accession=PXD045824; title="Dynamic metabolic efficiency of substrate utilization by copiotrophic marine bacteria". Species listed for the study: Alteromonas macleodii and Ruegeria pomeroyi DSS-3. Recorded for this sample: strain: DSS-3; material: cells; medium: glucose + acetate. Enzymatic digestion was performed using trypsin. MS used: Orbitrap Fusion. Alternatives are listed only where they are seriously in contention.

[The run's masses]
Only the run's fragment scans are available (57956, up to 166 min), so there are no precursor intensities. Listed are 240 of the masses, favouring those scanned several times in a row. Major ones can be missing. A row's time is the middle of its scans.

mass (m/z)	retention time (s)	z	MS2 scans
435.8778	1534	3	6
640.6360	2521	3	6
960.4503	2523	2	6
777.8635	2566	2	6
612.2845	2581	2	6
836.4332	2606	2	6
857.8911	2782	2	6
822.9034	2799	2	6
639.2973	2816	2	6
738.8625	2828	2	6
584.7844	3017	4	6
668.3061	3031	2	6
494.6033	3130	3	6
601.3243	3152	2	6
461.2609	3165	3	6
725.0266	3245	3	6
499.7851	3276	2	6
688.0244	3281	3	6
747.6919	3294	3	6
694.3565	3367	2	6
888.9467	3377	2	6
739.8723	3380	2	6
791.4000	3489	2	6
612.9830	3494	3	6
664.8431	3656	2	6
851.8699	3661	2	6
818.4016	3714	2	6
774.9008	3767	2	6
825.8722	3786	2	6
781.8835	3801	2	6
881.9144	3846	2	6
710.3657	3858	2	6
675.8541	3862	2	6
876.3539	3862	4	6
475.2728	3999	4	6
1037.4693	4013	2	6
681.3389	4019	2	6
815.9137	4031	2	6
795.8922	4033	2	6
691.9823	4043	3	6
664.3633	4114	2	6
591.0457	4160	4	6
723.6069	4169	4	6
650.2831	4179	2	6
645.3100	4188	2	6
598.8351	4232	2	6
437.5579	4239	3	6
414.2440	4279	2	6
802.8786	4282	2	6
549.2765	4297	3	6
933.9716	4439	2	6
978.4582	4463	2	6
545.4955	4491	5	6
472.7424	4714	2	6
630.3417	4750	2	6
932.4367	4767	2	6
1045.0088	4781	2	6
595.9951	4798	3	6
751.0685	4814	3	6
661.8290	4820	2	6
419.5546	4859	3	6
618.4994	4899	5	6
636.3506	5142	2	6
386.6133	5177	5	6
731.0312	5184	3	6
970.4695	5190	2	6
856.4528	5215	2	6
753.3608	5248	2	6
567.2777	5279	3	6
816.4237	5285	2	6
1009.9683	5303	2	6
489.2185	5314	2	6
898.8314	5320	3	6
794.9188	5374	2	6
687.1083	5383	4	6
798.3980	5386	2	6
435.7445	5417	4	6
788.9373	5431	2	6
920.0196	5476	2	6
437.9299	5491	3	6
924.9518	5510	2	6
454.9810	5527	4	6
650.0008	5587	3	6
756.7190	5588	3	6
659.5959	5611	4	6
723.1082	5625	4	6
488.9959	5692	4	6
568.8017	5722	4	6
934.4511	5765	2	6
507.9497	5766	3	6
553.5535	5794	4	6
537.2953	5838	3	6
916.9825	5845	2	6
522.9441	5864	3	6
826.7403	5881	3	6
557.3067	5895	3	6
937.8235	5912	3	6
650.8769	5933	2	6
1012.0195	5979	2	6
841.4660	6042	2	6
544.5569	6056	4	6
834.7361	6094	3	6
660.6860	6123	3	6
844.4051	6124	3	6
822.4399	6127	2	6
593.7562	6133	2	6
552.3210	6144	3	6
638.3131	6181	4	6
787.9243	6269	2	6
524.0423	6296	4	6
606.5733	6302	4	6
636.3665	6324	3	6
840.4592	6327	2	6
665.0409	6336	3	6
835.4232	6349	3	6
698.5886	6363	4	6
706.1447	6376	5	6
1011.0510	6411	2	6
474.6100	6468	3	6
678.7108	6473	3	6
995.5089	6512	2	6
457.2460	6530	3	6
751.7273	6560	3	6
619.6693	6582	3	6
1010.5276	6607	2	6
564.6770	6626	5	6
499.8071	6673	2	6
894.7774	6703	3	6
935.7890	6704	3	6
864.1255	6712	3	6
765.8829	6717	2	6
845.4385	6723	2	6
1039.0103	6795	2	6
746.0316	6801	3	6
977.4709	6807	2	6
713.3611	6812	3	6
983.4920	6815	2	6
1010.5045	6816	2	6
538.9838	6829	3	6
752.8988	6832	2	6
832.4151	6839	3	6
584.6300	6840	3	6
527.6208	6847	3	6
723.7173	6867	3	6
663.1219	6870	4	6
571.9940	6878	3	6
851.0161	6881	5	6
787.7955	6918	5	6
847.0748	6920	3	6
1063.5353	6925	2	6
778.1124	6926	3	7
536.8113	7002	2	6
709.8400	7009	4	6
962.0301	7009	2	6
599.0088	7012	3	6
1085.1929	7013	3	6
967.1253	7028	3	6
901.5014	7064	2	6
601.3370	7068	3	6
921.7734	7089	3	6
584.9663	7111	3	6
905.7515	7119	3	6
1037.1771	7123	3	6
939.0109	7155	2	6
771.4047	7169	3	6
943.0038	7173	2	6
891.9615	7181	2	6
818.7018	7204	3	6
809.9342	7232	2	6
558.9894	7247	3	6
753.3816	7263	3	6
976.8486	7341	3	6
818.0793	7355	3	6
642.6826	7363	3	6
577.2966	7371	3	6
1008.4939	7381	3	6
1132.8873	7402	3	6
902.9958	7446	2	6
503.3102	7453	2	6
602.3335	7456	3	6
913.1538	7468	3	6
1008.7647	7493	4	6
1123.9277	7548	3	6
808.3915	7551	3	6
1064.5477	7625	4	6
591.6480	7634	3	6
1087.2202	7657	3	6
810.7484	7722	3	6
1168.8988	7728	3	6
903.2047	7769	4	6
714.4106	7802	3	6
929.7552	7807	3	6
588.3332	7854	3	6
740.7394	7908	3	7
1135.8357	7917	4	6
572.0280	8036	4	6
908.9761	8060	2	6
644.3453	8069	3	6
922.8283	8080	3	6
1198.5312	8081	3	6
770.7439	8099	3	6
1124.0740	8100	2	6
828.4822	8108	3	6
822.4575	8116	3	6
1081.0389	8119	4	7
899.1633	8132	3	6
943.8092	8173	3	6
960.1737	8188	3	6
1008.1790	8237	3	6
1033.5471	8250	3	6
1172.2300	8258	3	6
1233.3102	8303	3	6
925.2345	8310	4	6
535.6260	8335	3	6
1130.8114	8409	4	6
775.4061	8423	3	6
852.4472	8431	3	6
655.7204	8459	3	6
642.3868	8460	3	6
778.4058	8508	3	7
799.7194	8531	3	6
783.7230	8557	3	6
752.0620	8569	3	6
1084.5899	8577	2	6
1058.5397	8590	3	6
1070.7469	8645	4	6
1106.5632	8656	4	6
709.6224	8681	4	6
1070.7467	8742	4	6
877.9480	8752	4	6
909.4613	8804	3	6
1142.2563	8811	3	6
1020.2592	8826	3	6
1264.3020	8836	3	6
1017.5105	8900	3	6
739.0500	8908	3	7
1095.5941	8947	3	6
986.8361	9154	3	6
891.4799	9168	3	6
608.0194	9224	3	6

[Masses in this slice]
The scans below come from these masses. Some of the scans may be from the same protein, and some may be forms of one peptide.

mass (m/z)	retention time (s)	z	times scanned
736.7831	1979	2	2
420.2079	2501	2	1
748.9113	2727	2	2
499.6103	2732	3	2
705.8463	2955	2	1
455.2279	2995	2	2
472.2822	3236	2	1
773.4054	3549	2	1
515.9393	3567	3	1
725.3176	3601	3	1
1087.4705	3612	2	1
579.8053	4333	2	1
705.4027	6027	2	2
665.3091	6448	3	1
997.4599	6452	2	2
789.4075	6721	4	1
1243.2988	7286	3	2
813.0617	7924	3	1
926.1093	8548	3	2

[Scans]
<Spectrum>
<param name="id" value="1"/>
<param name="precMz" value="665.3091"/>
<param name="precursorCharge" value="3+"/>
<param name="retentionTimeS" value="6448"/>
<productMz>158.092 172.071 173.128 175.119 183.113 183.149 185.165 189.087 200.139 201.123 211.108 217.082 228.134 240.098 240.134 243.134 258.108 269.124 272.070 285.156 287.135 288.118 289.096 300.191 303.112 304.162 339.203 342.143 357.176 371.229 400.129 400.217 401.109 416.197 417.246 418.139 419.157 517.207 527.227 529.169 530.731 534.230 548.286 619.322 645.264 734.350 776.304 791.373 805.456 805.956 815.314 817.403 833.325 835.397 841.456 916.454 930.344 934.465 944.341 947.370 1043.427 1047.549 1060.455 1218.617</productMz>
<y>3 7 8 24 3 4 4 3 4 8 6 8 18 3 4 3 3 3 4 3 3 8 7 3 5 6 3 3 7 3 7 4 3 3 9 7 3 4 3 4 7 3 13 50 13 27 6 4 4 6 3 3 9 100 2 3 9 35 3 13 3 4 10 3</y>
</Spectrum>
Fragment assignments: y1 +R (175.119) | y2 +E (304.162) | y3 +L (417.246) | y4 +M (548.286) | y5 +A (619.322) | y6 +D (734.350) | y7 +T (835.397) | y8 +V (934.465) | y9 +L (1047.549) | y11 +GN (1218.617) | b2 +VQ (228.134) | b3 +E (357.176) | b4 +C(+57.02) (517.207) | b5 +Q (645.264) | b6 +M (776.304) | b7 +G (833.325) | b8 +N (947.370) | b9 +L (1060.455) | y1-NH3 (158.092) | y2-NH3 (287.135) | y3-NH3 (400.217) | y8-H2O (916.454) | b2-NH3 (211.108) | b7-H2O (815.314) | b8-NH3 (930.344) | b9-NH3 (1043.427) | a2 (200.139) | int. GN (172.071) | int. VT-CO (173.128) | int. VT-H2O (183.113) | int. TD-CO (189.087) | int. VT (201.123) | int. TD (217.082) | int. QE-H2O (240.098) | int. LE (243.134) | int. QE (258.108) | int. GNL (285.156) | int. TDA (288.118) | int. C(+57.02)Q (289.096) | int. MGN (303.112) | int. QEC(+57.02)-H2O (400.129) | int. MGNL (416.197) | int. QEC(+57.02) (418.139) | int. TDAM (419.157)
Proposed peptide: VQEC(+57.02)QMGNLVTDAMLER (very high, 99%)
Protein: Ser/Thr protein phosphatase/nucleotidase, putative (SPO2904, Q5LPE4)

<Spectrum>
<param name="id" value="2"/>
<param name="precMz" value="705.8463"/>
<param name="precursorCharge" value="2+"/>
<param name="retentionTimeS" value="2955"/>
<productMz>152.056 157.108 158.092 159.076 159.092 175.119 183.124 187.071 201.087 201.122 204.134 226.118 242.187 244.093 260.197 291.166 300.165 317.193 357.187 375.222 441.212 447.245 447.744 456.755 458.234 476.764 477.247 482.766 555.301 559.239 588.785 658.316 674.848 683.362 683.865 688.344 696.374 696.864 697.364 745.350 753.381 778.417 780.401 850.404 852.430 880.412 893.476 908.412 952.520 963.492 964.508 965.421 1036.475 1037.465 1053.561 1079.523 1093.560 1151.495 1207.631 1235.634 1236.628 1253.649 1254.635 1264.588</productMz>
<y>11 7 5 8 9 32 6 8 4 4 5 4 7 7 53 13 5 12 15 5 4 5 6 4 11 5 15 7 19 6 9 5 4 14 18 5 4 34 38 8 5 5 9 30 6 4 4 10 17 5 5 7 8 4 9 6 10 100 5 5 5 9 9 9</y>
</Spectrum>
Fragment assignments: y2 +IK (260.197) | y3 +D (375.222) | y6 +SYQ (753.381) | y7 +V (852.430) | y9²⁺ +TR (555.301) | b2 +GE (187.071) | b5 +DTR (559.239) | b6 +V (658.316) | b7 +S (745.350) | b8 +Y (908.412) | b9 +Q (1036.475) | b10 +D (1151.495) | b11 +I (1264.588) | y2-H2O (242.187) | a2 (159.076) | a8 (880.412)
Proposed peptide: GEDTRVSYQDIK (very high, 99%)
Protein: Histidine utilization repressor (hutC, Q5LRE0)
Probable co-eluting peptide: RAETPPQLAEAAR/2 at m/z 705.38, with y1 (175.119) | y3 (317.193) | b3 (357.187) | b4 (458.234) | b7 (780.401) | y9 (952.520) | y10 (1053.561) | b10 (1093.560) | b12 (1235.634) | y12 (1253.649)

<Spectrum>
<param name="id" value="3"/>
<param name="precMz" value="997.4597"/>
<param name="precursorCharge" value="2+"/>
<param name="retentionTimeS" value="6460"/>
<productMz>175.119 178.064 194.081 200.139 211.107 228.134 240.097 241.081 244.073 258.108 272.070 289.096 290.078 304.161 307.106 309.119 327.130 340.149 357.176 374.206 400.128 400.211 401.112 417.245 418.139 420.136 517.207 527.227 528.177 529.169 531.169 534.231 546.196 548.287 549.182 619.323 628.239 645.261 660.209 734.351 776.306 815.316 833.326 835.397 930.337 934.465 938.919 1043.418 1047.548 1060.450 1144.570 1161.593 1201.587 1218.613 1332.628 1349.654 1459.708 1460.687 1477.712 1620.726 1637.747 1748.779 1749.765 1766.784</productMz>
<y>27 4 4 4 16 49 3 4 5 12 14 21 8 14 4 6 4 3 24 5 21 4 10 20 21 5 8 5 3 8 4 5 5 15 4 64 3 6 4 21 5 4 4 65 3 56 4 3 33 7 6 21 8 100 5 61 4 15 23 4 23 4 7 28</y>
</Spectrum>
The same neutral mass as scan 1, at another charge and at about the same time. Shared peaks include scan 1's y3, y4, y5, y6, y7, y8, y9 and y11.
Fragment assignments: y1 +R (175.119) | y2 +E (304.161) | y3 +L (417.245) | y4 +M (548.287) | y5 +A (619.323) | y6 +D (734.351) | y7 +T (835.397) | y8 +V (934.465) | y9 +L (1047.548) | y10 +N (1161.593) | y11 +G (1218.613) | y12 +M (1349.654) | y13 +Q (1477.712) | y14 +C(+57.02) (1637.747) | y15 +E (1766.784) | b2 +VQ (228.134) | b3 +E (357.176) | b4 +C(+57.02) (517.207) | b5 +Q (645.261) | b6 +M (776.306) | b7 +G (833.326) | b9 +NL (1060.450) | y10-NH3 (1144.570) | y11-NH3 (1201.587) | y12-NH3 (1332.628) | y13-H2O (1459.708) | y13-NH3 (1460.687) | y14-NH3 (1620.726) | y15-H2O (1748.779) | y15-NH3 (1749.765) | y16-H2O²⁺ (938.919) | b2-NH3 (211.107) | b3-NH3 (340.149) | b5-NH3 (628.239) | b7-H2O (815.316) | b8-NH3 (930.337) | b9-NH3 (1043.418) | a2 (200.139) | int. QE-H2O (240.097) | int. QE (258.108) | int. EC(+57.02)-H2O (272.070) | int. C(+57.02)Q (289.096) | int. EC(+57.02) (290.078) | int. QEC(+57.02)-H2O (400.128) | int. QEC(+57.02) (418.139) | int. C(+57.02)QM (420.136) | int. QEC(+57.02)Q (546.196) | int. EC(+57.02)QM (549.182)
Proposed peptide: VQEC(+57.02)QMGNLVTDAMLER (very high, 99%)
Protein: Ser/Thr protein phosphatase/nucleotidase, putative (SPO2904, Q5LPE4)

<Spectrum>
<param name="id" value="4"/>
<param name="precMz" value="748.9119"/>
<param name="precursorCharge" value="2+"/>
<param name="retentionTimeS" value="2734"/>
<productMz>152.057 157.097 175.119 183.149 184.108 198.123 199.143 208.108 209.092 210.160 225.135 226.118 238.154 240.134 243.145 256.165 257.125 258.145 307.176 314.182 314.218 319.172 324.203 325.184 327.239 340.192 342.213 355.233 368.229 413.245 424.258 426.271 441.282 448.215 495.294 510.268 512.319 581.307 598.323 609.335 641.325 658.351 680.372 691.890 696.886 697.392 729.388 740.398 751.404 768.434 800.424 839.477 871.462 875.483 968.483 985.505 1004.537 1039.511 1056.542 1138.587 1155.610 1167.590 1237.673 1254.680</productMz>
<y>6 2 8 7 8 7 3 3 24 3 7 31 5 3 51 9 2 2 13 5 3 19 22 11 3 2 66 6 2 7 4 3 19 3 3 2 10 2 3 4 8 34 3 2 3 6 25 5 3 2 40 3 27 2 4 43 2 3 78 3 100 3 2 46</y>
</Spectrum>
Fragment assignments: y1 +R (175.119) | y3 +GS (319.172) | y4 +E (448.215) | y6 +PI (658.351) | y7 +A (729.388) | y8 +A (800.424) | y9 +A (871.462) | y10 +N (985.505) | y11 +A (1056.542) | y12 +V (1155.610) | y13 +V (1254.680) | y14²⁺ +K (691.890) | b2 +NK (243.145) | b3 +V (342.213) | b4 +V (441.282) | b5 +A (512.319) | b7 +NA (697.392) | b8 +A (768.434) | b9 +A (839.477) | y6-NH3 (641.325) | y10-NH3 (968.483) | y11-NH3 (1039.511) | y12-NH3 (1138.587) | b2-H2O (225.135) | b2-NH3 (226.118) | b3-H2O (324.203) | b3-NH3 (325.184) | b4-NH3 (424.258) | b5-NH3 (495.294) | b6-NH3 (609.335) | b7-NH3 (680.372) | b8-NH3 (751.404) | a3 (314.218) | prec-NH3²⁺ (740.398) | int. VV (199.143) | int. AAP (240.134) | int. ANA (257.125) | int. KVV (327.239)
Proposed peptide: NKVVANAAAPIEGSR (very high, 99%)
Protein: Ser/Thr protein phosphatase/nucleotidase, putative (SPO2904, Q5LPE4)

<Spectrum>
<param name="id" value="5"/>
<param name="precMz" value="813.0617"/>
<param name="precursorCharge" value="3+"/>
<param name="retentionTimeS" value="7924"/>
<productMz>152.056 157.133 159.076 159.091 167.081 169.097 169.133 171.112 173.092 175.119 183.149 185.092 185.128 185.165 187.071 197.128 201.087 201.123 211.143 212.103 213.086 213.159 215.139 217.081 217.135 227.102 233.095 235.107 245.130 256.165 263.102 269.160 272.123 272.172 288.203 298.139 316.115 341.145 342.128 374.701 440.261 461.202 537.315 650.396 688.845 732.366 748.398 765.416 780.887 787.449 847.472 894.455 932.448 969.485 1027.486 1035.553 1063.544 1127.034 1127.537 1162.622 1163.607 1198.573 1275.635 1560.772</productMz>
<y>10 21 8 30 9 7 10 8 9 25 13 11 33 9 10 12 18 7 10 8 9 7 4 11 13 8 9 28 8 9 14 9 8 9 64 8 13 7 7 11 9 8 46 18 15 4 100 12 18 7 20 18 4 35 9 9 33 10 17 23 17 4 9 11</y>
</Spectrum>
Fragment assignments: y1 +R (175.119) | y2 +I (288.203) | y6 (748.398) | y6²⁺ (374.701) | y7 +V (847.472) | y9 +SE (1063.544) | y10 +V (1162.622) | b2 +DF (263.102) | a2 (235.107) | int. PNE (341.145) | int. PFTD (461.202) | W immonium (159.091)
Proposed peptide: DFSQTGPNEWLVSEVPFTDIR (high, 90%)
Protein: Histidine utilization repressor (hutC, Q5LRE0)

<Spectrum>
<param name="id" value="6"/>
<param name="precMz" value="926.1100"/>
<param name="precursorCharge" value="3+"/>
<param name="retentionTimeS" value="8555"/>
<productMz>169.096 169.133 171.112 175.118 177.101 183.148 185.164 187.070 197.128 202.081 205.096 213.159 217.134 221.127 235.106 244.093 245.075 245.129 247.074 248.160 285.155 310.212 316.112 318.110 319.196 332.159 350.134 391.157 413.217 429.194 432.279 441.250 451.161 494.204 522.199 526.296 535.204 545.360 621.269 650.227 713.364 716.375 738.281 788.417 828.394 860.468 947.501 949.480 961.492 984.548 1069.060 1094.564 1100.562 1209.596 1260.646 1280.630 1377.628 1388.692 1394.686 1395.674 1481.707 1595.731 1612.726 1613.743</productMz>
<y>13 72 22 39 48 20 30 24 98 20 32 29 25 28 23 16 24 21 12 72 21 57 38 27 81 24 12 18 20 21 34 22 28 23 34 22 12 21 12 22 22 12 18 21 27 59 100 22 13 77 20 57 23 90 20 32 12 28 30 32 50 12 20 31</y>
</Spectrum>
Fragment assignments: y2 +TK (248.160) | y3 +A (319.196) | y4 +L (432.279) | y5 +L (545.360) | y8 +GEE (860.468) | y9 +S (947.501) | y10 +F (1094.564) | y11 +D (1209.596) | y12 +A (1280.630) | y13 +N (1394.686) | y14 +S (1481.707) | y15 +M (1612.726) | b2 +GF (205.096) | b4 +MD (451.161) | b5 +A (522.199) | b6 +V (621.269) | y15-NH3 (1595.731) | a2 (177.101) | a5 (494.204) | int. PV-CO (169.133) | int. AV (171.112) | int. VL-CO (185.164) | int. DA (187.070) | int. PV (197.128) | int. SN (202.081) | int. VL (213.159) | int. FP-CO (217.134) | int. SF (235.106) | int. FP (245.129) | int. MD (247.074) | int. PVL (310.212) | int. GEE (316.112) | int. MDA (318.110) | int. SFP (332.159) | int. DFS (350.134) | int. GEEL (429.194) | int. PVLM (441.250) | y15+i (1613.743)
Proposed peptide: GFMDAVSFPVLMSNADFSGEELLATK (very high, 99%)
Protein: Ser/Thr protein phosphatase/nucleotidase, putative (SPO2904, Q5LPE4)

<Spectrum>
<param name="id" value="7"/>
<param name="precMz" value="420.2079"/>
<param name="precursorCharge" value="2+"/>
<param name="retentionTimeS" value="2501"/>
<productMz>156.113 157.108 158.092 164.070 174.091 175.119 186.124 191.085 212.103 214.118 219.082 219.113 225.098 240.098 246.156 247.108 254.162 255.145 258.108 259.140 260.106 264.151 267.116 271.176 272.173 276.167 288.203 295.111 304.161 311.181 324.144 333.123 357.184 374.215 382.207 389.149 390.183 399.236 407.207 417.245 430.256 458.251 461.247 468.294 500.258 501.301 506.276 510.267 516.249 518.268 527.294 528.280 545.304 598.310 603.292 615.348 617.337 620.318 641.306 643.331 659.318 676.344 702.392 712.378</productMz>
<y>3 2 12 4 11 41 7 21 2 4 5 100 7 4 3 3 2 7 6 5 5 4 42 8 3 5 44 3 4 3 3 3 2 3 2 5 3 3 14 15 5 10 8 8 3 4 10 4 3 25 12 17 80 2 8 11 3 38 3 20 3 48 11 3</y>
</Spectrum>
Fragment assignments: y1 +R (175.119) | y2 +L (288.203) | y3 +E (417.245) | b2 +AF (219.113) | y1-H2O (157.108) | y1-NH3 (158.092) | y2-NH3 (271.176) | y3-H2O (399.236) | y5-H2O (603.292)
Proposed peptide: AFM(+15.99)GELR (high, 95%)
Protein: LysR family transcriptional regulator (ALFOR1_31325, A0A6T9Y6W4, Alteromonas macleodii)
Probable co-eluting peptide: SMNVMTR/2 at m/z 419.70, with y2 (276.167) | b3 (333.123) | y3 (407.207) | y4 (506.276) | y5 (620.318)

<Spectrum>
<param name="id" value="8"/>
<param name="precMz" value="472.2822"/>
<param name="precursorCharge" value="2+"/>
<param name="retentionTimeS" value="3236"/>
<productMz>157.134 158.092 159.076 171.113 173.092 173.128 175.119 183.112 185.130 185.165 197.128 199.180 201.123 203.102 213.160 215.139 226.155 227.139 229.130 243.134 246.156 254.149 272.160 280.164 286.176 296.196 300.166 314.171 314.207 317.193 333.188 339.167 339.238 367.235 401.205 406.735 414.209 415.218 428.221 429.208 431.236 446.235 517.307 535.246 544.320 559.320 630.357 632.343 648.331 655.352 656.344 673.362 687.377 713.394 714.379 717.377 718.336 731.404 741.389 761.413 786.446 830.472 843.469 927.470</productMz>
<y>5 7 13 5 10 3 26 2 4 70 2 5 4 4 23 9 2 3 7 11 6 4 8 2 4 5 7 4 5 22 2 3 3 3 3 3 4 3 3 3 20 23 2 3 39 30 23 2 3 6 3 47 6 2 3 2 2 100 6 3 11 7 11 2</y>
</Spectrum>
Fragment assignments: y1 +R (175.119) | y2 +A (246.156) | y3 +A (317.193) | y4 +E (446.235) | y5 +I (559.320) | y5²⁺ (280.164) | y6 +A (630.357) | y7 +T (731.404) | y8 +V (830.472) | b2 +LV (213.160) | b3 +T (314.207) | y1-NH3 (158.092) | y2-NH3 (229.130) | y3-NH3 (300.166) | y4-H2O (428.221) | y4-NH3 (429.208) | y7-H2O (713.394) | y7-NH3 (714.379) | y8-H2O²⁺ (406.735) | b3-H2O (296.196) | b4-H2O (367.235) | a2 (185.165) | int. AI-CO (157.134) | int. TA (173.092) | int. VT-CO (173.128) | int. VT-H2O (183.112) | int. AI (185.130) | int. VT (201.123) | int. IE-CO (215.139) | int. IE (243.134) | int. TAI (286.176) | int. AIE (314.171) | int. TAIE (415.218)
Proposed peptide: LVTAIEAAR (very high, 99%)
Protein: Ser/Thr protein phosphatase/nucleotidase, putative (SPO2904, Q5LPE4)
Probable co-eluting peptide: TGLELNAAR/2 at m/z 472.76, with b2 (159.076) | b3 (272.160) | b4 (401.205) | y4 (431.236) | y5 (544.320) | y6 (673.362) | y7 (786.446) | y8 (843.469)

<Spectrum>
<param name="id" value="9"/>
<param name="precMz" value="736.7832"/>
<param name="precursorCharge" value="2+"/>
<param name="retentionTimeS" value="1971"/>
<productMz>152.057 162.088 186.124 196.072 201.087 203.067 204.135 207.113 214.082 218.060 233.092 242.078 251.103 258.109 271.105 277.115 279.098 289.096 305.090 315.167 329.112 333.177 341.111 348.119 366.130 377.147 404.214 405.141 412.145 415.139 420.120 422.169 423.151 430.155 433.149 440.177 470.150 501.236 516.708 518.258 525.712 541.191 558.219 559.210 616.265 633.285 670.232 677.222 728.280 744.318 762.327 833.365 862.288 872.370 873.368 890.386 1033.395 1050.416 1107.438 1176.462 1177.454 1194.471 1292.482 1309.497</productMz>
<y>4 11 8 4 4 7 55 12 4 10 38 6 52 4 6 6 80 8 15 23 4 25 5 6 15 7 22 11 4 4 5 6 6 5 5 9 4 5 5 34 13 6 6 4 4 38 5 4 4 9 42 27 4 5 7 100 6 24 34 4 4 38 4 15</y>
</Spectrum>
Fragment assignments: y2 +GK (204.135) | y3 +E (333.177) | y4 +A (404.214) | y5 +N (518.258) | y6 +D (633.285) | y7 +E (762.327) | y8 +A (833.365) | y9 +G (890.386) | y10 +C(+57.02) (1050.416) | y10²⁺ (525.712) | y11 +G (1107.438) | y12 +S (1194.471) | y13 +D (1309.497) | b2 +YD (279.098) | b3 +S (366.130) | b4 +G (423.151) | y2-H2O (186.124) | y3-H2O (315.167) | y5-NH3 (501.236) | y7-H2O (744.318) | y9-H2O (872.370) | y10-NH3 (1033.395) | y10-H2O²⁺ (516.708) | y12-H2O (1176.462) | y12-NH3 (1177.454) | y13-NH3 (1292.482) | b3-H2O (348.119) | b4-H2O (405.141) | a2 (251.103) | int. AE (201.087) | int. DS (203.067) | int. GC(+57.02) (218.060) | int. GAE (258.109) | int. C(+57.02)GA (289.096) | int. SGC(+57.02) (305.090) | int. DSGC(+57.02) (420.120) | int. AEDN (430.155)
Proposed peptide: YDSGC(+57.02)GAEDNAEGK (very high, 99%)
Protein: Ser/Thr protein phosphatase/nucleotidase, putative (SPO2904, Q5LPE4)

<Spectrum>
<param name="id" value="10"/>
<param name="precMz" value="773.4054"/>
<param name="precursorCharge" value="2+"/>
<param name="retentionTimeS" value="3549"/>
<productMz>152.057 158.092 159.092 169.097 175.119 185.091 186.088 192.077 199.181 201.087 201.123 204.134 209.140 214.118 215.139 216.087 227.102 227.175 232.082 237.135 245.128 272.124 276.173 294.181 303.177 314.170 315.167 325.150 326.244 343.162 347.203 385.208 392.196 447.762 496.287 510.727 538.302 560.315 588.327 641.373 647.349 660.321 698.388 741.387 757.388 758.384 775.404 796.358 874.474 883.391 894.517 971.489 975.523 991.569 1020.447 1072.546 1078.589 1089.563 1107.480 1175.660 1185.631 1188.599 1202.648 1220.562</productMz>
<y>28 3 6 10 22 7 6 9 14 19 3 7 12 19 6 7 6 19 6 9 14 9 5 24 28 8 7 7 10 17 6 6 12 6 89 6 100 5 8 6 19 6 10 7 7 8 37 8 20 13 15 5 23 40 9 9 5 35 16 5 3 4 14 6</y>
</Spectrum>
Fragment assignments: y1 +R (175.119) | y2 +Q (303.177) | y7 (796.358) | y8 +S (883.391) | y9 +H (1020.447) | y9²⁺ (510.727) | y10 +S (1107.480) | y11 +L (1220.562) | y12²⁺ +V (660.321) | b2 +II (227.175) | b3 +V (326.244) | y1-NH3 (158.092) | a2 (199.181)
Proposed peptide: IIVLSHSGYGTDQR (very high, 99%)
Protein: Ser/Thr protein phosphatase/nucleotidase, putative (SPO2904, Q5LPE4)
Probable co-eluting peptide: AAAELNTVQSNVTAR/2 at m/z 772.90, with b3 (214.118) | b4 (343.162) | y3 (347.203) | y5 (560.315) | y6 (647.349) | y7 (775.404) | y8 (874.474) | y9 (975.523) | y10 (1089.563) | y11 (1202.648)

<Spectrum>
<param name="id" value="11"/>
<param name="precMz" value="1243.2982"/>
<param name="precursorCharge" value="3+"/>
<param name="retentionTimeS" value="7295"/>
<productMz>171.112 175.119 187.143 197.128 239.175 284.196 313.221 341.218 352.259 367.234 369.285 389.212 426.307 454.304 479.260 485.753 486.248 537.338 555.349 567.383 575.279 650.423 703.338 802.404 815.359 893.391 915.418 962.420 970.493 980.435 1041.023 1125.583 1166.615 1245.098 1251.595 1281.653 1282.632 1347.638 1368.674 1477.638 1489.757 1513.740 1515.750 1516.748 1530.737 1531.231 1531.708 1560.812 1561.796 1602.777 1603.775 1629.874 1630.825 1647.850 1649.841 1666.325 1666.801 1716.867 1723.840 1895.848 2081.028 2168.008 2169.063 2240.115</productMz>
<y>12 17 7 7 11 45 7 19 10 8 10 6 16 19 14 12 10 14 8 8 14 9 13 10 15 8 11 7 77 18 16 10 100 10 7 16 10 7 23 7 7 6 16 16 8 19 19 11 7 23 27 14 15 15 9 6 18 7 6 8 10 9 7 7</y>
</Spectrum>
Fragment assignments: y1 +R (175.119) | y3 +VD (389.212) | y5 +GE (575.279) | y6 +Q (703.338) | y7 +V (802.404) | y9 +PA (970.493) | y9²⁺ (485.753) | y11 +PV (1166.615) | y12 +D (1281.653) | y13 +S (1368.674) | y14 +F (1515.750) | y15 +S (1602.777) | y20 (2081.028) | y20²⁺ (1041.023) | y29²⁺ (1530.737) | y32²⁺ +GLT (1666.325) | b2 +IG (171.112) | b3 +L (284.196) | b5 +IG (454.304) | b6 +L (567.383) | b15 (1560.812) | b16 +S (1647.850) | b7-H2O (650.423) | b16-H2O (1629.874) | a5 (426.307) | int. PV (197.128) | int. GLIG (341.218) | int. VPAV (367.234) | int. PGPNI (479.260) | y14+i (1516.748) | y29²⁺+i (1531.231) | y15+i (1603.775)
Proposed peptide: IGLIGLTPEDTHELASPGPNISFSDPVPAVQGEVDR (very high, 99%)
Protein: Ser/Thr protein phosphatase/nucleotidase, putative (SPO2904, Q5LPE4)

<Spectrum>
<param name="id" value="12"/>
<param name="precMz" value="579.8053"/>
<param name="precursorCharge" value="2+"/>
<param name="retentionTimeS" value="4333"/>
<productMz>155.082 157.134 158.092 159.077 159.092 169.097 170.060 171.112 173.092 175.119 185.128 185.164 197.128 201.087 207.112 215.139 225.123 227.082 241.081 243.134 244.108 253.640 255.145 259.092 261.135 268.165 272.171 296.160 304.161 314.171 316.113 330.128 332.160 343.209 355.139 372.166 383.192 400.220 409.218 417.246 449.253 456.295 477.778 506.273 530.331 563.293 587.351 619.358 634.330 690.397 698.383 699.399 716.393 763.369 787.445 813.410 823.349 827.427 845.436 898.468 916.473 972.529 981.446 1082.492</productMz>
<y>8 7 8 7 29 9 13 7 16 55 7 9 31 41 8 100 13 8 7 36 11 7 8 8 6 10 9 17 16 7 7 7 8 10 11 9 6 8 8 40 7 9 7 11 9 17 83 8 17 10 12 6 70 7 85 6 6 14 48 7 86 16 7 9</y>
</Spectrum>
Fragment assignments: y1 +R (175.119) | y2 +E (304.161) | y3 +L (417.246) | y4 +I (530.331) | y5 +G (587.351) | y6 +E (716.393) | y7 +E (845.436) | y8 +A (916.473) | b2 +EL (243.134) | b3 +A (314.171) | y1-NH3 (158.092) | y3-NH3 (400.220) | y6-H2O (698.383) | y7-H2O (827.427) | y8-H2O (898.468) | y9-H2O²⁺ (506.273) | b2-H2O (225.123) | b3-H2O (296.160) | a2 (215.139) | int. LA-CO (157.134) | int. GI (171.112) | int. AE-CO (173.092) | int. LA (185.128) | int. AE (201.087) | int. EE-H2O (241.081) | int. EE (259.092) | int. EEG (316.113) | int. AEE (330.128)
Proposed peptide: ELAEEGILER (very high, 99%)
Protein: Histidine utilization repressor (hutC, Q5LRE0)
Probable co-eluting peptide: TGDEIHTSMEAGPFSR/3 at m/z 578.93, with b2 (159.077) | y3 (409.218) | y5 (563.293) | y6 (634.330) | y7 (763.369) | y9 (981.446) | y10 (1082.492)

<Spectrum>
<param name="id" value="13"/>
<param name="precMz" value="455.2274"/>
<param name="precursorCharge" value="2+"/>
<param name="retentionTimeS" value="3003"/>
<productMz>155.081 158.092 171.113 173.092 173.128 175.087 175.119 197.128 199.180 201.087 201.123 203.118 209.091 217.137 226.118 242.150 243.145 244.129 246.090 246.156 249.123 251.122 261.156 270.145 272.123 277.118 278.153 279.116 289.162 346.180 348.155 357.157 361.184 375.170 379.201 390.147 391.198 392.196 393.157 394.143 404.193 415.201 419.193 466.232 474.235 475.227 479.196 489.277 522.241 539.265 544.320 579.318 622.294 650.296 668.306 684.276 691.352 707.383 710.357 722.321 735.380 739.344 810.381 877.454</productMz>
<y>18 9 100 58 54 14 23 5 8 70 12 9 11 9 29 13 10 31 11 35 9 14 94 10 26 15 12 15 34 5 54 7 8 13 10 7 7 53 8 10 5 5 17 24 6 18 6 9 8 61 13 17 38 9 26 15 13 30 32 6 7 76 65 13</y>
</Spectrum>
Fragment assignments: y2 +NK (261.156) | y3 +M (392.196) | y4 +F (539.265) | y5 +E (668.306) | y6 +A (739.344) | y7 +A (810.381) | b2 +VA (171.113) | b3 +A (242.150) | y2-H2O (243.145) | y2-NH3 (244.129) | y3-NH3 (375.170) | y4-NH3 (522.241) | y5-H2O (650.296) | y6-NH3 (722.321) | int. AAE (272.123) | int. AEF (348.155) | int. FMN (393.157) | int. AAEF (419.193) | int. AEFM (479.196)
Proposed peptide: VAAEFMNK (very high, 99%)
Protein: Ser/Thr protein phosphatase/nucleotidase, putative (SPO2904, Q5LPE4)
Probable co-eluting peptide: AEMLSTMK/2 at m/z 455.72, with b2 (201.087) | y2 (278.153) | y3 (379.201) | y4 (466.232) | y5 (579.318) | y6 (710.357)

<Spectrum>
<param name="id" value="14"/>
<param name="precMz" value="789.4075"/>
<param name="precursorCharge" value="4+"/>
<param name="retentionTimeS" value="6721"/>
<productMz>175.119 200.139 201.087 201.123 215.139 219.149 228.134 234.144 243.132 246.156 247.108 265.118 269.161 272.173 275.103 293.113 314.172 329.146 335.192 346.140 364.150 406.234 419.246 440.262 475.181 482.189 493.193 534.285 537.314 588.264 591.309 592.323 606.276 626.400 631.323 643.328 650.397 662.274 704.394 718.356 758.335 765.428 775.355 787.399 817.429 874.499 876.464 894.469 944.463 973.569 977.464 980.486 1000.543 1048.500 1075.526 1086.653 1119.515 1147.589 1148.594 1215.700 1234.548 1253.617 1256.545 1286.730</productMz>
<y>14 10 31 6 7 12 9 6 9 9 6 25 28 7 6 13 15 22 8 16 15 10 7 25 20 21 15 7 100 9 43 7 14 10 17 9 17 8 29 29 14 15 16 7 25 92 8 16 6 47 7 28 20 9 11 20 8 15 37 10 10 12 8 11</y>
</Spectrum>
Fragment assignments: nothing assigned
Proposed peptide: not identified
A peptide near this m/z would explain some peaks: VFQGEREMAADNKILGQFNLEDIPPAPR/4 at m/z 789.65, with y1 (175.119) | y2 (272.173) | y4 (440.262) | y5 (537.314) | y6 (650.397) | y7 (765.428) | y8 (894.469) | b11 (1234.548)

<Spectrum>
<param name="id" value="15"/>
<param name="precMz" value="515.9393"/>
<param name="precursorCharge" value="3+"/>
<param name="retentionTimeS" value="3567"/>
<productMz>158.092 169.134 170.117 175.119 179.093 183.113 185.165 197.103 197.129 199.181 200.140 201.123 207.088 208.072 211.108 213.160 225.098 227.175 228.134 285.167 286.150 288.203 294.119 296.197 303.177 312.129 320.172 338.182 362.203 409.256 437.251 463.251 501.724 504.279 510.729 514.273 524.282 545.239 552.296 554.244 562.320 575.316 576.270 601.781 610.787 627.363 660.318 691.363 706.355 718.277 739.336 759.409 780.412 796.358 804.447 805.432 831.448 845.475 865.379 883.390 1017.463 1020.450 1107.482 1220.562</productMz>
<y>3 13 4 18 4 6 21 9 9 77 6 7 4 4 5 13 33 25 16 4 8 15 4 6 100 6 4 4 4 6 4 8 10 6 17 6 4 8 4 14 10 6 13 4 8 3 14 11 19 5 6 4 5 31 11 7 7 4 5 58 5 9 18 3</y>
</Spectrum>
The same neutral mass as scan 10, in a different charge state and at about the same time. Shared peaks include scan 10's y2, y7, y8, y9, y9²⁺, y10, y11 and y12²⁺.
Fragment assignments: y1 +R (175.119) | y2 +Q (303.177) | y5 +GTD (576.270) | y6 +Y (739.336) | y7 +G (796.358) | y8 +S (883.390) | y9 +H (1020.450) | y9²⁺ (510.729) | y10 +S (1107.482) | y10²⁺ (554.244) | y11 +L (1220.562) | y11²⁺ (610.787) | y12²⁺ +V (660.318) | b2 +II (227.175) | y1-NH3 (158.092) | y2-H2O (285.167) | y2-NH3 (286.150) | y8-H2O (865.379) | y9-H2O²⁺ (501.724) | y10-H2O²⁺ (545.239) | y11-H2O²⁺ (601.781) | a2 (199.181) | int. LS-H2O (183.113) | int. IV-CO (185.165) | int. SH-CO (197.103) | int. LS (201.123) | int. SH-H2O (207.088) | int. IV (213.160) | int. SH (225.098) | int. SHS-H2O (294.119) | int. SHS (312.129) | int. LSH-H2O (320.172) | int. LSH (338.182) | int. VLSH (437.251)
Proposed peptide: IIVLSHSGYGTDQR (very high, 99%)
Protein: Ser/Thr protein phosphatase/nucleotidase, putative (SPO2904, Q5LPE4)

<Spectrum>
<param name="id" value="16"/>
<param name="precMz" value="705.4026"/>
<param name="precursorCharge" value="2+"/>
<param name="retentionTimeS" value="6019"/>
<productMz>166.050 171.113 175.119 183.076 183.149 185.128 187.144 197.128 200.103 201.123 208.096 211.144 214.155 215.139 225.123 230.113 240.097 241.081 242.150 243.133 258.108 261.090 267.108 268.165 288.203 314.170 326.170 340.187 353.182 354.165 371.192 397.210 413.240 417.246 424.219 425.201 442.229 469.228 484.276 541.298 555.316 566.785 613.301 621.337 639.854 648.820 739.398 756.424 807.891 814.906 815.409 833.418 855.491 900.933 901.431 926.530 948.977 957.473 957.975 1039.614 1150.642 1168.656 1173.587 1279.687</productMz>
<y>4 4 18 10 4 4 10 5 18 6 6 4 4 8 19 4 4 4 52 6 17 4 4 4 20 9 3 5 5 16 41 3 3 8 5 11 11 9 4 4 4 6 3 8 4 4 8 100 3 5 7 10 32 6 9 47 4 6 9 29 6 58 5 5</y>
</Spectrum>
Fragment assignments: y1 +R (175.119) | y2 +I (288.203) | y3 +E (417.246) | y6 +PLE (756.424) | y7 +V (855.491) | y8 +A (926.530) | y9 +L (1039.614) | y10 +E (1168.656) | b2 +IQ (242.150) | b3 +E (371.192) | b4 +L (484.276) | b5 +A (555.316) | y6-NH3 (739.398) | y10-H2O (1150.642) | y11-NH3 (1279.687) | y11-H2O²⁺ (639.854) | b2-NH3 (225.123) | b3-H2O (353.182) | b3-NH3 (354.165) | a2 (214.155) | int. AV (171.113) | int. PL-CO (183.149) | int. LA (185.128) | int. VP (197.128) | int. PL (211.144) | int. EL-CO (215.139) | int. QE-CO (230.113) | int. QE-H2O (240.097) | int. EL (243.133) | int. QE (258.108) | int. AVP (268.165) | int. ELA (314.170) | int. PLE (340.187) | int. ELAV (413.240) | int. QELA (442.229) | int. PLEE (469.228)
Proposed peptide: IQELAVPLEEIR (very high, 99%)
Protein: Ser/Thr protein phosphatase/nucleotidase, putative (SPO2904, Q5LPE4)

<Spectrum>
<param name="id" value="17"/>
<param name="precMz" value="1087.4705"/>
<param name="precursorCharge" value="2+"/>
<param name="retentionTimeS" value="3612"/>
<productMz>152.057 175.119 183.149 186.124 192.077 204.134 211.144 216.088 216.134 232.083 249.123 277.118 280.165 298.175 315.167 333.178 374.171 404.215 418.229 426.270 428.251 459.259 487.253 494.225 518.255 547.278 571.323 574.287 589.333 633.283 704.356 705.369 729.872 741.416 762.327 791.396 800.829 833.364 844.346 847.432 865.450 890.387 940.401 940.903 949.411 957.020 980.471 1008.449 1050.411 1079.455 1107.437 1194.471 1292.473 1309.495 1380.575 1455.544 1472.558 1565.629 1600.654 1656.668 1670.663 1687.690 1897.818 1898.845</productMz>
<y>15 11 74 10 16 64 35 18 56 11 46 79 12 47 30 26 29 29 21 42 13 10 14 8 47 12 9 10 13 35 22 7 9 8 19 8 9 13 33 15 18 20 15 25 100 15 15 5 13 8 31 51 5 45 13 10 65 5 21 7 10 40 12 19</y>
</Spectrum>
Against scan 9, this peptide measures about 701.37 Da heavier. Recurring here: that scan's y6, y7, y8, y9, y10, y11, y12 and y13. Shifted by that mass: scan 9's b2 to 980.471 (b8 here).
Fragment assignments: y2 +GK (204.134) | y3 +E (333.178) | y4 +A (404.215) | y5 +N (518.255) | y6 +D (633.283) | y7 +E (762.327) | y8 +A (833.364) | y9 +G (890.387) | y10 +C(+57.02) (1050.411) | y11 +G (1107.437) | y12 +S (1194.471) | y13 +D (1309.495) | y14 +Y (1472.558) | y15 +K (1600.654) | y15²⁺ (800.829) | y16 +S (1687.690) | y16²⁺ (844.346) | y18 +PI (1897.818) | y18²⁺ (949.411) | b2 +FE (277.118) | b3 +P (374.171) | b4 +I (487.253) | b5 +S (574.287) | b7 +KY (865.450) | b8 +D (980.471) | b15 (1656.668) | y2-H2O (186.124) | y3-H2O (315.167) | y13-NH3 (1292.473) | y14-NH3 (1455.544) | y16-NH3 (1670.663) | y18-H2O²⁺ (940.401) | y18-NH3²⁺ (940.903) | b7-H2O (847.432) | a2 (249.123) | a4 (459.259) | int. PI-CO (183.149) | int. PI (211.144) | int. SK (216.134) | int. PIS-H2O (280.165) | int. PIS (298.175) | int. PISK (426.270) | int. SKYD (494.225) | int. PISKY (589.333)
Proposed peptide: FEPISKYDSGC(+57.02)GAEDNAEGK (very high, 99%)
Protein: Ser/Thr protein phosphatase/nucleotidase, putative (SPO2904, Q5LPE4)

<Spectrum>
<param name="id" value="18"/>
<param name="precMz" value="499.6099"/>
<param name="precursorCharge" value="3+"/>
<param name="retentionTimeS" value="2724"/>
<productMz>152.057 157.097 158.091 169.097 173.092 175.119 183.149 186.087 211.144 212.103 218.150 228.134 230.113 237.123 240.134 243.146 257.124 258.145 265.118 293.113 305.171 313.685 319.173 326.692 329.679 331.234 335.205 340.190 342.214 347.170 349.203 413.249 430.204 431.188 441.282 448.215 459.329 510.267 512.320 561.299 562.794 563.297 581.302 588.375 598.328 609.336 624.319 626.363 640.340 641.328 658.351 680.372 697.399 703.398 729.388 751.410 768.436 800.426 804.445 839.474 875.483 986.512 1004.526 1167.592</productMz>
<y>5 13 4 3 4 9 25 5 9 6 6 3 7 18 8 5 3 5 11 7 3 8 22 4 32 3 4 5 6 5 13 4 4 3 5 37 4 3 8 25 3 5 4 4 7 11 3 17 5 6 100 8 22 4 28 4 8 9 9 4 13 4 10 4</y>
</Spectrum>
Same neutral mass as scan 4, at another charge and at about the same time. Shared peaks include scan 4's b8, b9, y1, y3, y4, y6, y7 and y8.
Fragment assignments: y1 +R (175.119) | y3 +GS (319.173) | y4 +E (448.215) | y5 +I (561.299) | y6 +P (658.351) | y6²⁺ (329.679) | y7 +A (729.388) | y8 +A (800.426) | b2 +NK (243.146) | b3 +V (342.214) | b4 +V (441.282) | b5 +A (512.320) | b6 +N (626.363) | b6²⁺ (313.685) | b7 +A (697.399) | b7²⁺ (349.203) | b8 +A (768.436) | b9 +A (839.474) | y1-NH3 (158.091) | y4-H2O (430.204) | y4-NH3 (431.188) | y6-H2O (640.340) | y6-NH3 (641.328) | b6-NH3 (609.336) | b6-NH3²⁺ (305.171) | b7-NH3 (680.372) | b8-NH3 (751.410) | int. AP (169.097) | int. PI-CO (183.149) | int. AN (186.087) | int. PI (211.144) | int. AAP (240.134) | int. ANA (257.124) | int. PIE (340.190)
Proposed peptide: NKVVANAAAPIEGSR (very high, 99%)
Protein: Ser/Thr protein phosphatase/nucleotidase, putative (SPO2904, Q5LPE4)
Probable co-eluting peptide: VGATYEATDEKIAK/3 at m/z 499.26, with b2 (157.097) | y2 (218.150) | b3 (228.134) | y3 (331.234) | y4 (459.329) | y5 (588.375) | y6 (703.398) | y7 (804.445) | y8 (875.483) | y9 (1004.526) | y10 (1167.592)

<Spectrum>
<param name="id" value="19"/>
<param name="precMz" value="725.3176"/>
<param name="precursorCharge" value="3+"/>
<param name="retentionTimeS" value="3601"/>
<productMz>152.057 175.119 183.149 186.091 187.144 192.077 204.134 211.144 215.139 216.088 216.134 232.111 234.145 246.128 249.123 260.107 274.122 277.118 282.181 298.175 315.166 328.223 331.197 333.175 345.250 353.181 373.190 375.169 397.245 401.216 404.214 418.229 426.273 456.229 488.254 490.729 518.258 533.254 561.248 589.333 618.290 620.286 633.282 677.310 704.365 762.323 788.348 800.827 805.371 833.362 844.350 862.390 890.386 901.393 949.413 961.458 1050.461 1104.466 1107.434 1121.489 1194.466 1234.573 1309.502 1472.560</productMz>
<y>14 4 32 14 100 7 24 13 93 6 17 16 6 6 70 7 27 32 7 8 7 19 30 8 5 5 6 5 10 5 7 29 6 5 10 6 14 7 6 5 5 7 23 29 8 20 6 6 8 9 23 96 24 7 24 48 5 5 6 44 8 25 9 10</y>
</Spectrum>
The same neutral mass as scan 17, in a different charge state and at about the same time. Shared peaks include scan 17's y9, y11, y12, y13, y14, y15²⁺, y16²⁺ and y18²⁺.
Fragment assignments: y2 +GK (204.134) | y3 +E (333.175) | y4 +A (404.214) | y5 +N (518.258) | y6 +D (633.282) | y7 +E (762.323) | y8 +A (833.362) | y9 +G (890.386) | y11 +GC(+57.02) (1107.434) | y12 +S (1194.466) | y13 +D (1309.502) | y14 +Y (1472.560) | y15²⁺ +K (800.827) | y16²⁺ +S (844.350) | y18²⁺ +PI (949.413) | b2 +FE (277.118) | y3-H2O (315.166) | a2 (249.123) | int. PIS (298.175) | int. PISK (426.273) | int. PISKY (589.333) | int. PISKYD (704.365)
Proposed peptide: FEPISKYDSGC(+57.02)GAEDNAEGK (very high, 99%)
Protein: Ser/Thr protein phosphatase/nucleotidase, putative (SPO2904, Q5LPE4)
Probable co-eluting peptide: TLLC(+57.02)VGQGSDSPSK/2 at m/z 724.86, with b2 (215.139) | y2 (234.145) | b3 (328.223) | y3 (331.197) | y4 (418.229) | b4 (488.254) | y5 (533.254) | y6 (620.286) | y7 (677.310) | y8 (805.371) | y9 (862.390) | y10 (961.458) | y11 (1121.489) | y12 (1234.573)

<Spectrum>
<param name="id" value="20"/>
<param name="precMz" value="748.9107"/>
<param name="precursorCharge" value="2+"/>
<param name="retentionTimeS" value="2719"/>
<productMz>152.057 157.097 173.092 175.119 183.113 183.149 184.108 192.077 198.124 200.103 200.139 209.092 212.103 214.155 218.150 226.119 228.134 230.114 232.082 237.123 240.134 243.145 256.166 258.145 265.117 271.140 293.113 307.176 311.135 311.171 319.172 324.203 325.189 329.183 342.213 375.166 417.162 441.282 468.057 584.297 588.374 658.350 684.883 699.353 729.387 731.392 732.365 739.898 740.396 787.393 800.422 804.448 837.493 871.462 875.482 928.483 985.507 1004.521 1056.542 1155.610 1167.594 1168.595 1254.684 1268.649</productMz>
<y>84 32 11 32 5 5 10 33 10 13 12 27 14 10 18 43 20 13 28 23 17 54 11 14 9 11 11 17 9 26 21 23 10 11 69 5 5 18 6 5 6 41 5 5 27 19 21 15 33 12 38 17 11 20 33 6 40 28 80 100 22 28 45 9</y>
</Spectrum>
The same neutral mass as scan 18, at another charge and at about the same time. Recurring here: scan 18's b2, b3, b4, y1, y3, y6, y7 and y8.
Fragment assignments: y1 +R (175.119) | y3 +GS (319.172) | y6 +PIE (658.350) | y7 +A (729.387) | y8 +A (800.422) | y9 +A (871.462) | y10 +N (985.507) | y11 +A (1056.542) | y12 +V (1155.610) | y13 +V (1254.684) | b2 +NK (243.145) | b3 +V (342.213) | b4 +V (441.282) | b2-NH3 (226.119) | b3-H2O (324.203) | b3-NH3 (325.189) | prec-NH3²⁺ (740.396) | int. AAP (240.134) | int. AAAP (311.171)
Proposed peptide: NKVVANAAAPIEGSR (very high, 99%)
Protein: Ser/Thr protein phosphatase/nucleotidase, putative (SPO2904, Q5LPE4)

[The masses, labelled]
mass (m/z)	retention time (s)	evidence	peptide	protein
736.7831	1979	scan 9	YDSGC(+57.02)GAEDNAEGK	Ser/Thr protein phosphatase/nucleotidase, putative (Q5LPE4)
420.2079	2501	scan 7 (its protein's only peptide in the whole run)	AFM(+15.99)GELR	LysR family transcriptional regulator (A0A6T9Y6W4) (rests on one peptide)
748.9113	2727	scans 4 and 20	NKVVANAAAPIEGSR	Ser/Thr protein phosphatase/nucleotidase, putative (Q5LPE4)
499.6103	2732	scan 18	NKVVANAAAPIEGSR	Ser/Thr protein phosphatase/nucleotidase, putative (Q5LPE4)
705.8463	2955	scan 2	GEDTRVSYQDIK	hutC
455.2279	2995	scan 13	VAAEFMNK	Ser/Thr protein phosphatase/nucleotidase, putative (Q5LPE4)
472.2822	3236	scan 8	LVTAIEAAR	Ser/Thr protein phosphatase/nucleotidase, putative (Q5LPE4)
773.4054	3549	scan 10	IIVLSHSGYGTDQR	Ser/Thr protein phosphatase/nucleotidase, putative (Q5LPE4)
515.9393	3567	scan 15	IIVLSHSGYGTDQR	Ser/Thr protein phosphatase/nucleotidase, putative (Q5LPE4)
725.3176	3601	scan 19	FEPISKYDSGC(+57.02)GAEDNAEGK	Ser/Thr protein phosphatase/nucleotidase, putative (Q5LPE4)
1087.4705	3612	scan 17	FEPISKYDSGC(+57.02)GAEDNAEGK	Ser/Thr protein phosphatase/nucleotidase, putative (Q5LPE4)
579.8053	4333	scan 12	ELAEEGILER	hutC
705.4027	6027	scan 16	IQELAVPLEEIR	Ser/Thr protein phosphatase/nucleotidase, putative (Q5LPE4)
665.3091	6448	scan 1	VQEC(+57.02)QMGNLVTDAMLER	Ser/Thr protein phosphatase/nucleotidase, putative (Q5LPE4)
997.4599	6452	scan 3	VQEC(+57.02)QMGNLVTDAMLER	Ser/Thr protein phosphatase/nucleotidase, putative (Q5LPE4)
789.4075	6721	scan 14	unlabelled	-
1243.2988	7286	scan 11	IGLIGLTPEDTHELASPGPNISFSDPVPAVQGEVDR	Ser/Thr protein phosphatase/nucleotidase, putative (Q5LPE4)
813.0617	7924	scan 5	DFSQTGPNEWLVSEVPFTDIR	hutC
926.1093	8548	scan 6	GFMDAVSFPVLMSNADFSGEELLATK	Ser/Thr protein phosphatase/nucleotidase, putative (Q5LPE4)

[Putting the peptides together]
- Scans 1, 3, 4, 6, 8, 9, 10, 11, 13, 15, 16, 17, 18, 19 and 20: 10 peptides of Ser/Thr protein phosphatase/nucleotidase, putative (SPO2904, Q5LPE4). These scans cover residues 37-56, 64-72, 100-107, 129-154, 168-203, 212-225, 312-338 and 343-359 of its 524 residues.
- Scans 2, 5 and 12: 3 peptides of Histidine utilization repressor (hutC, Q5LRE0). These scans cover residues 2-13, 54-63 and 158-178 of its 233 residues.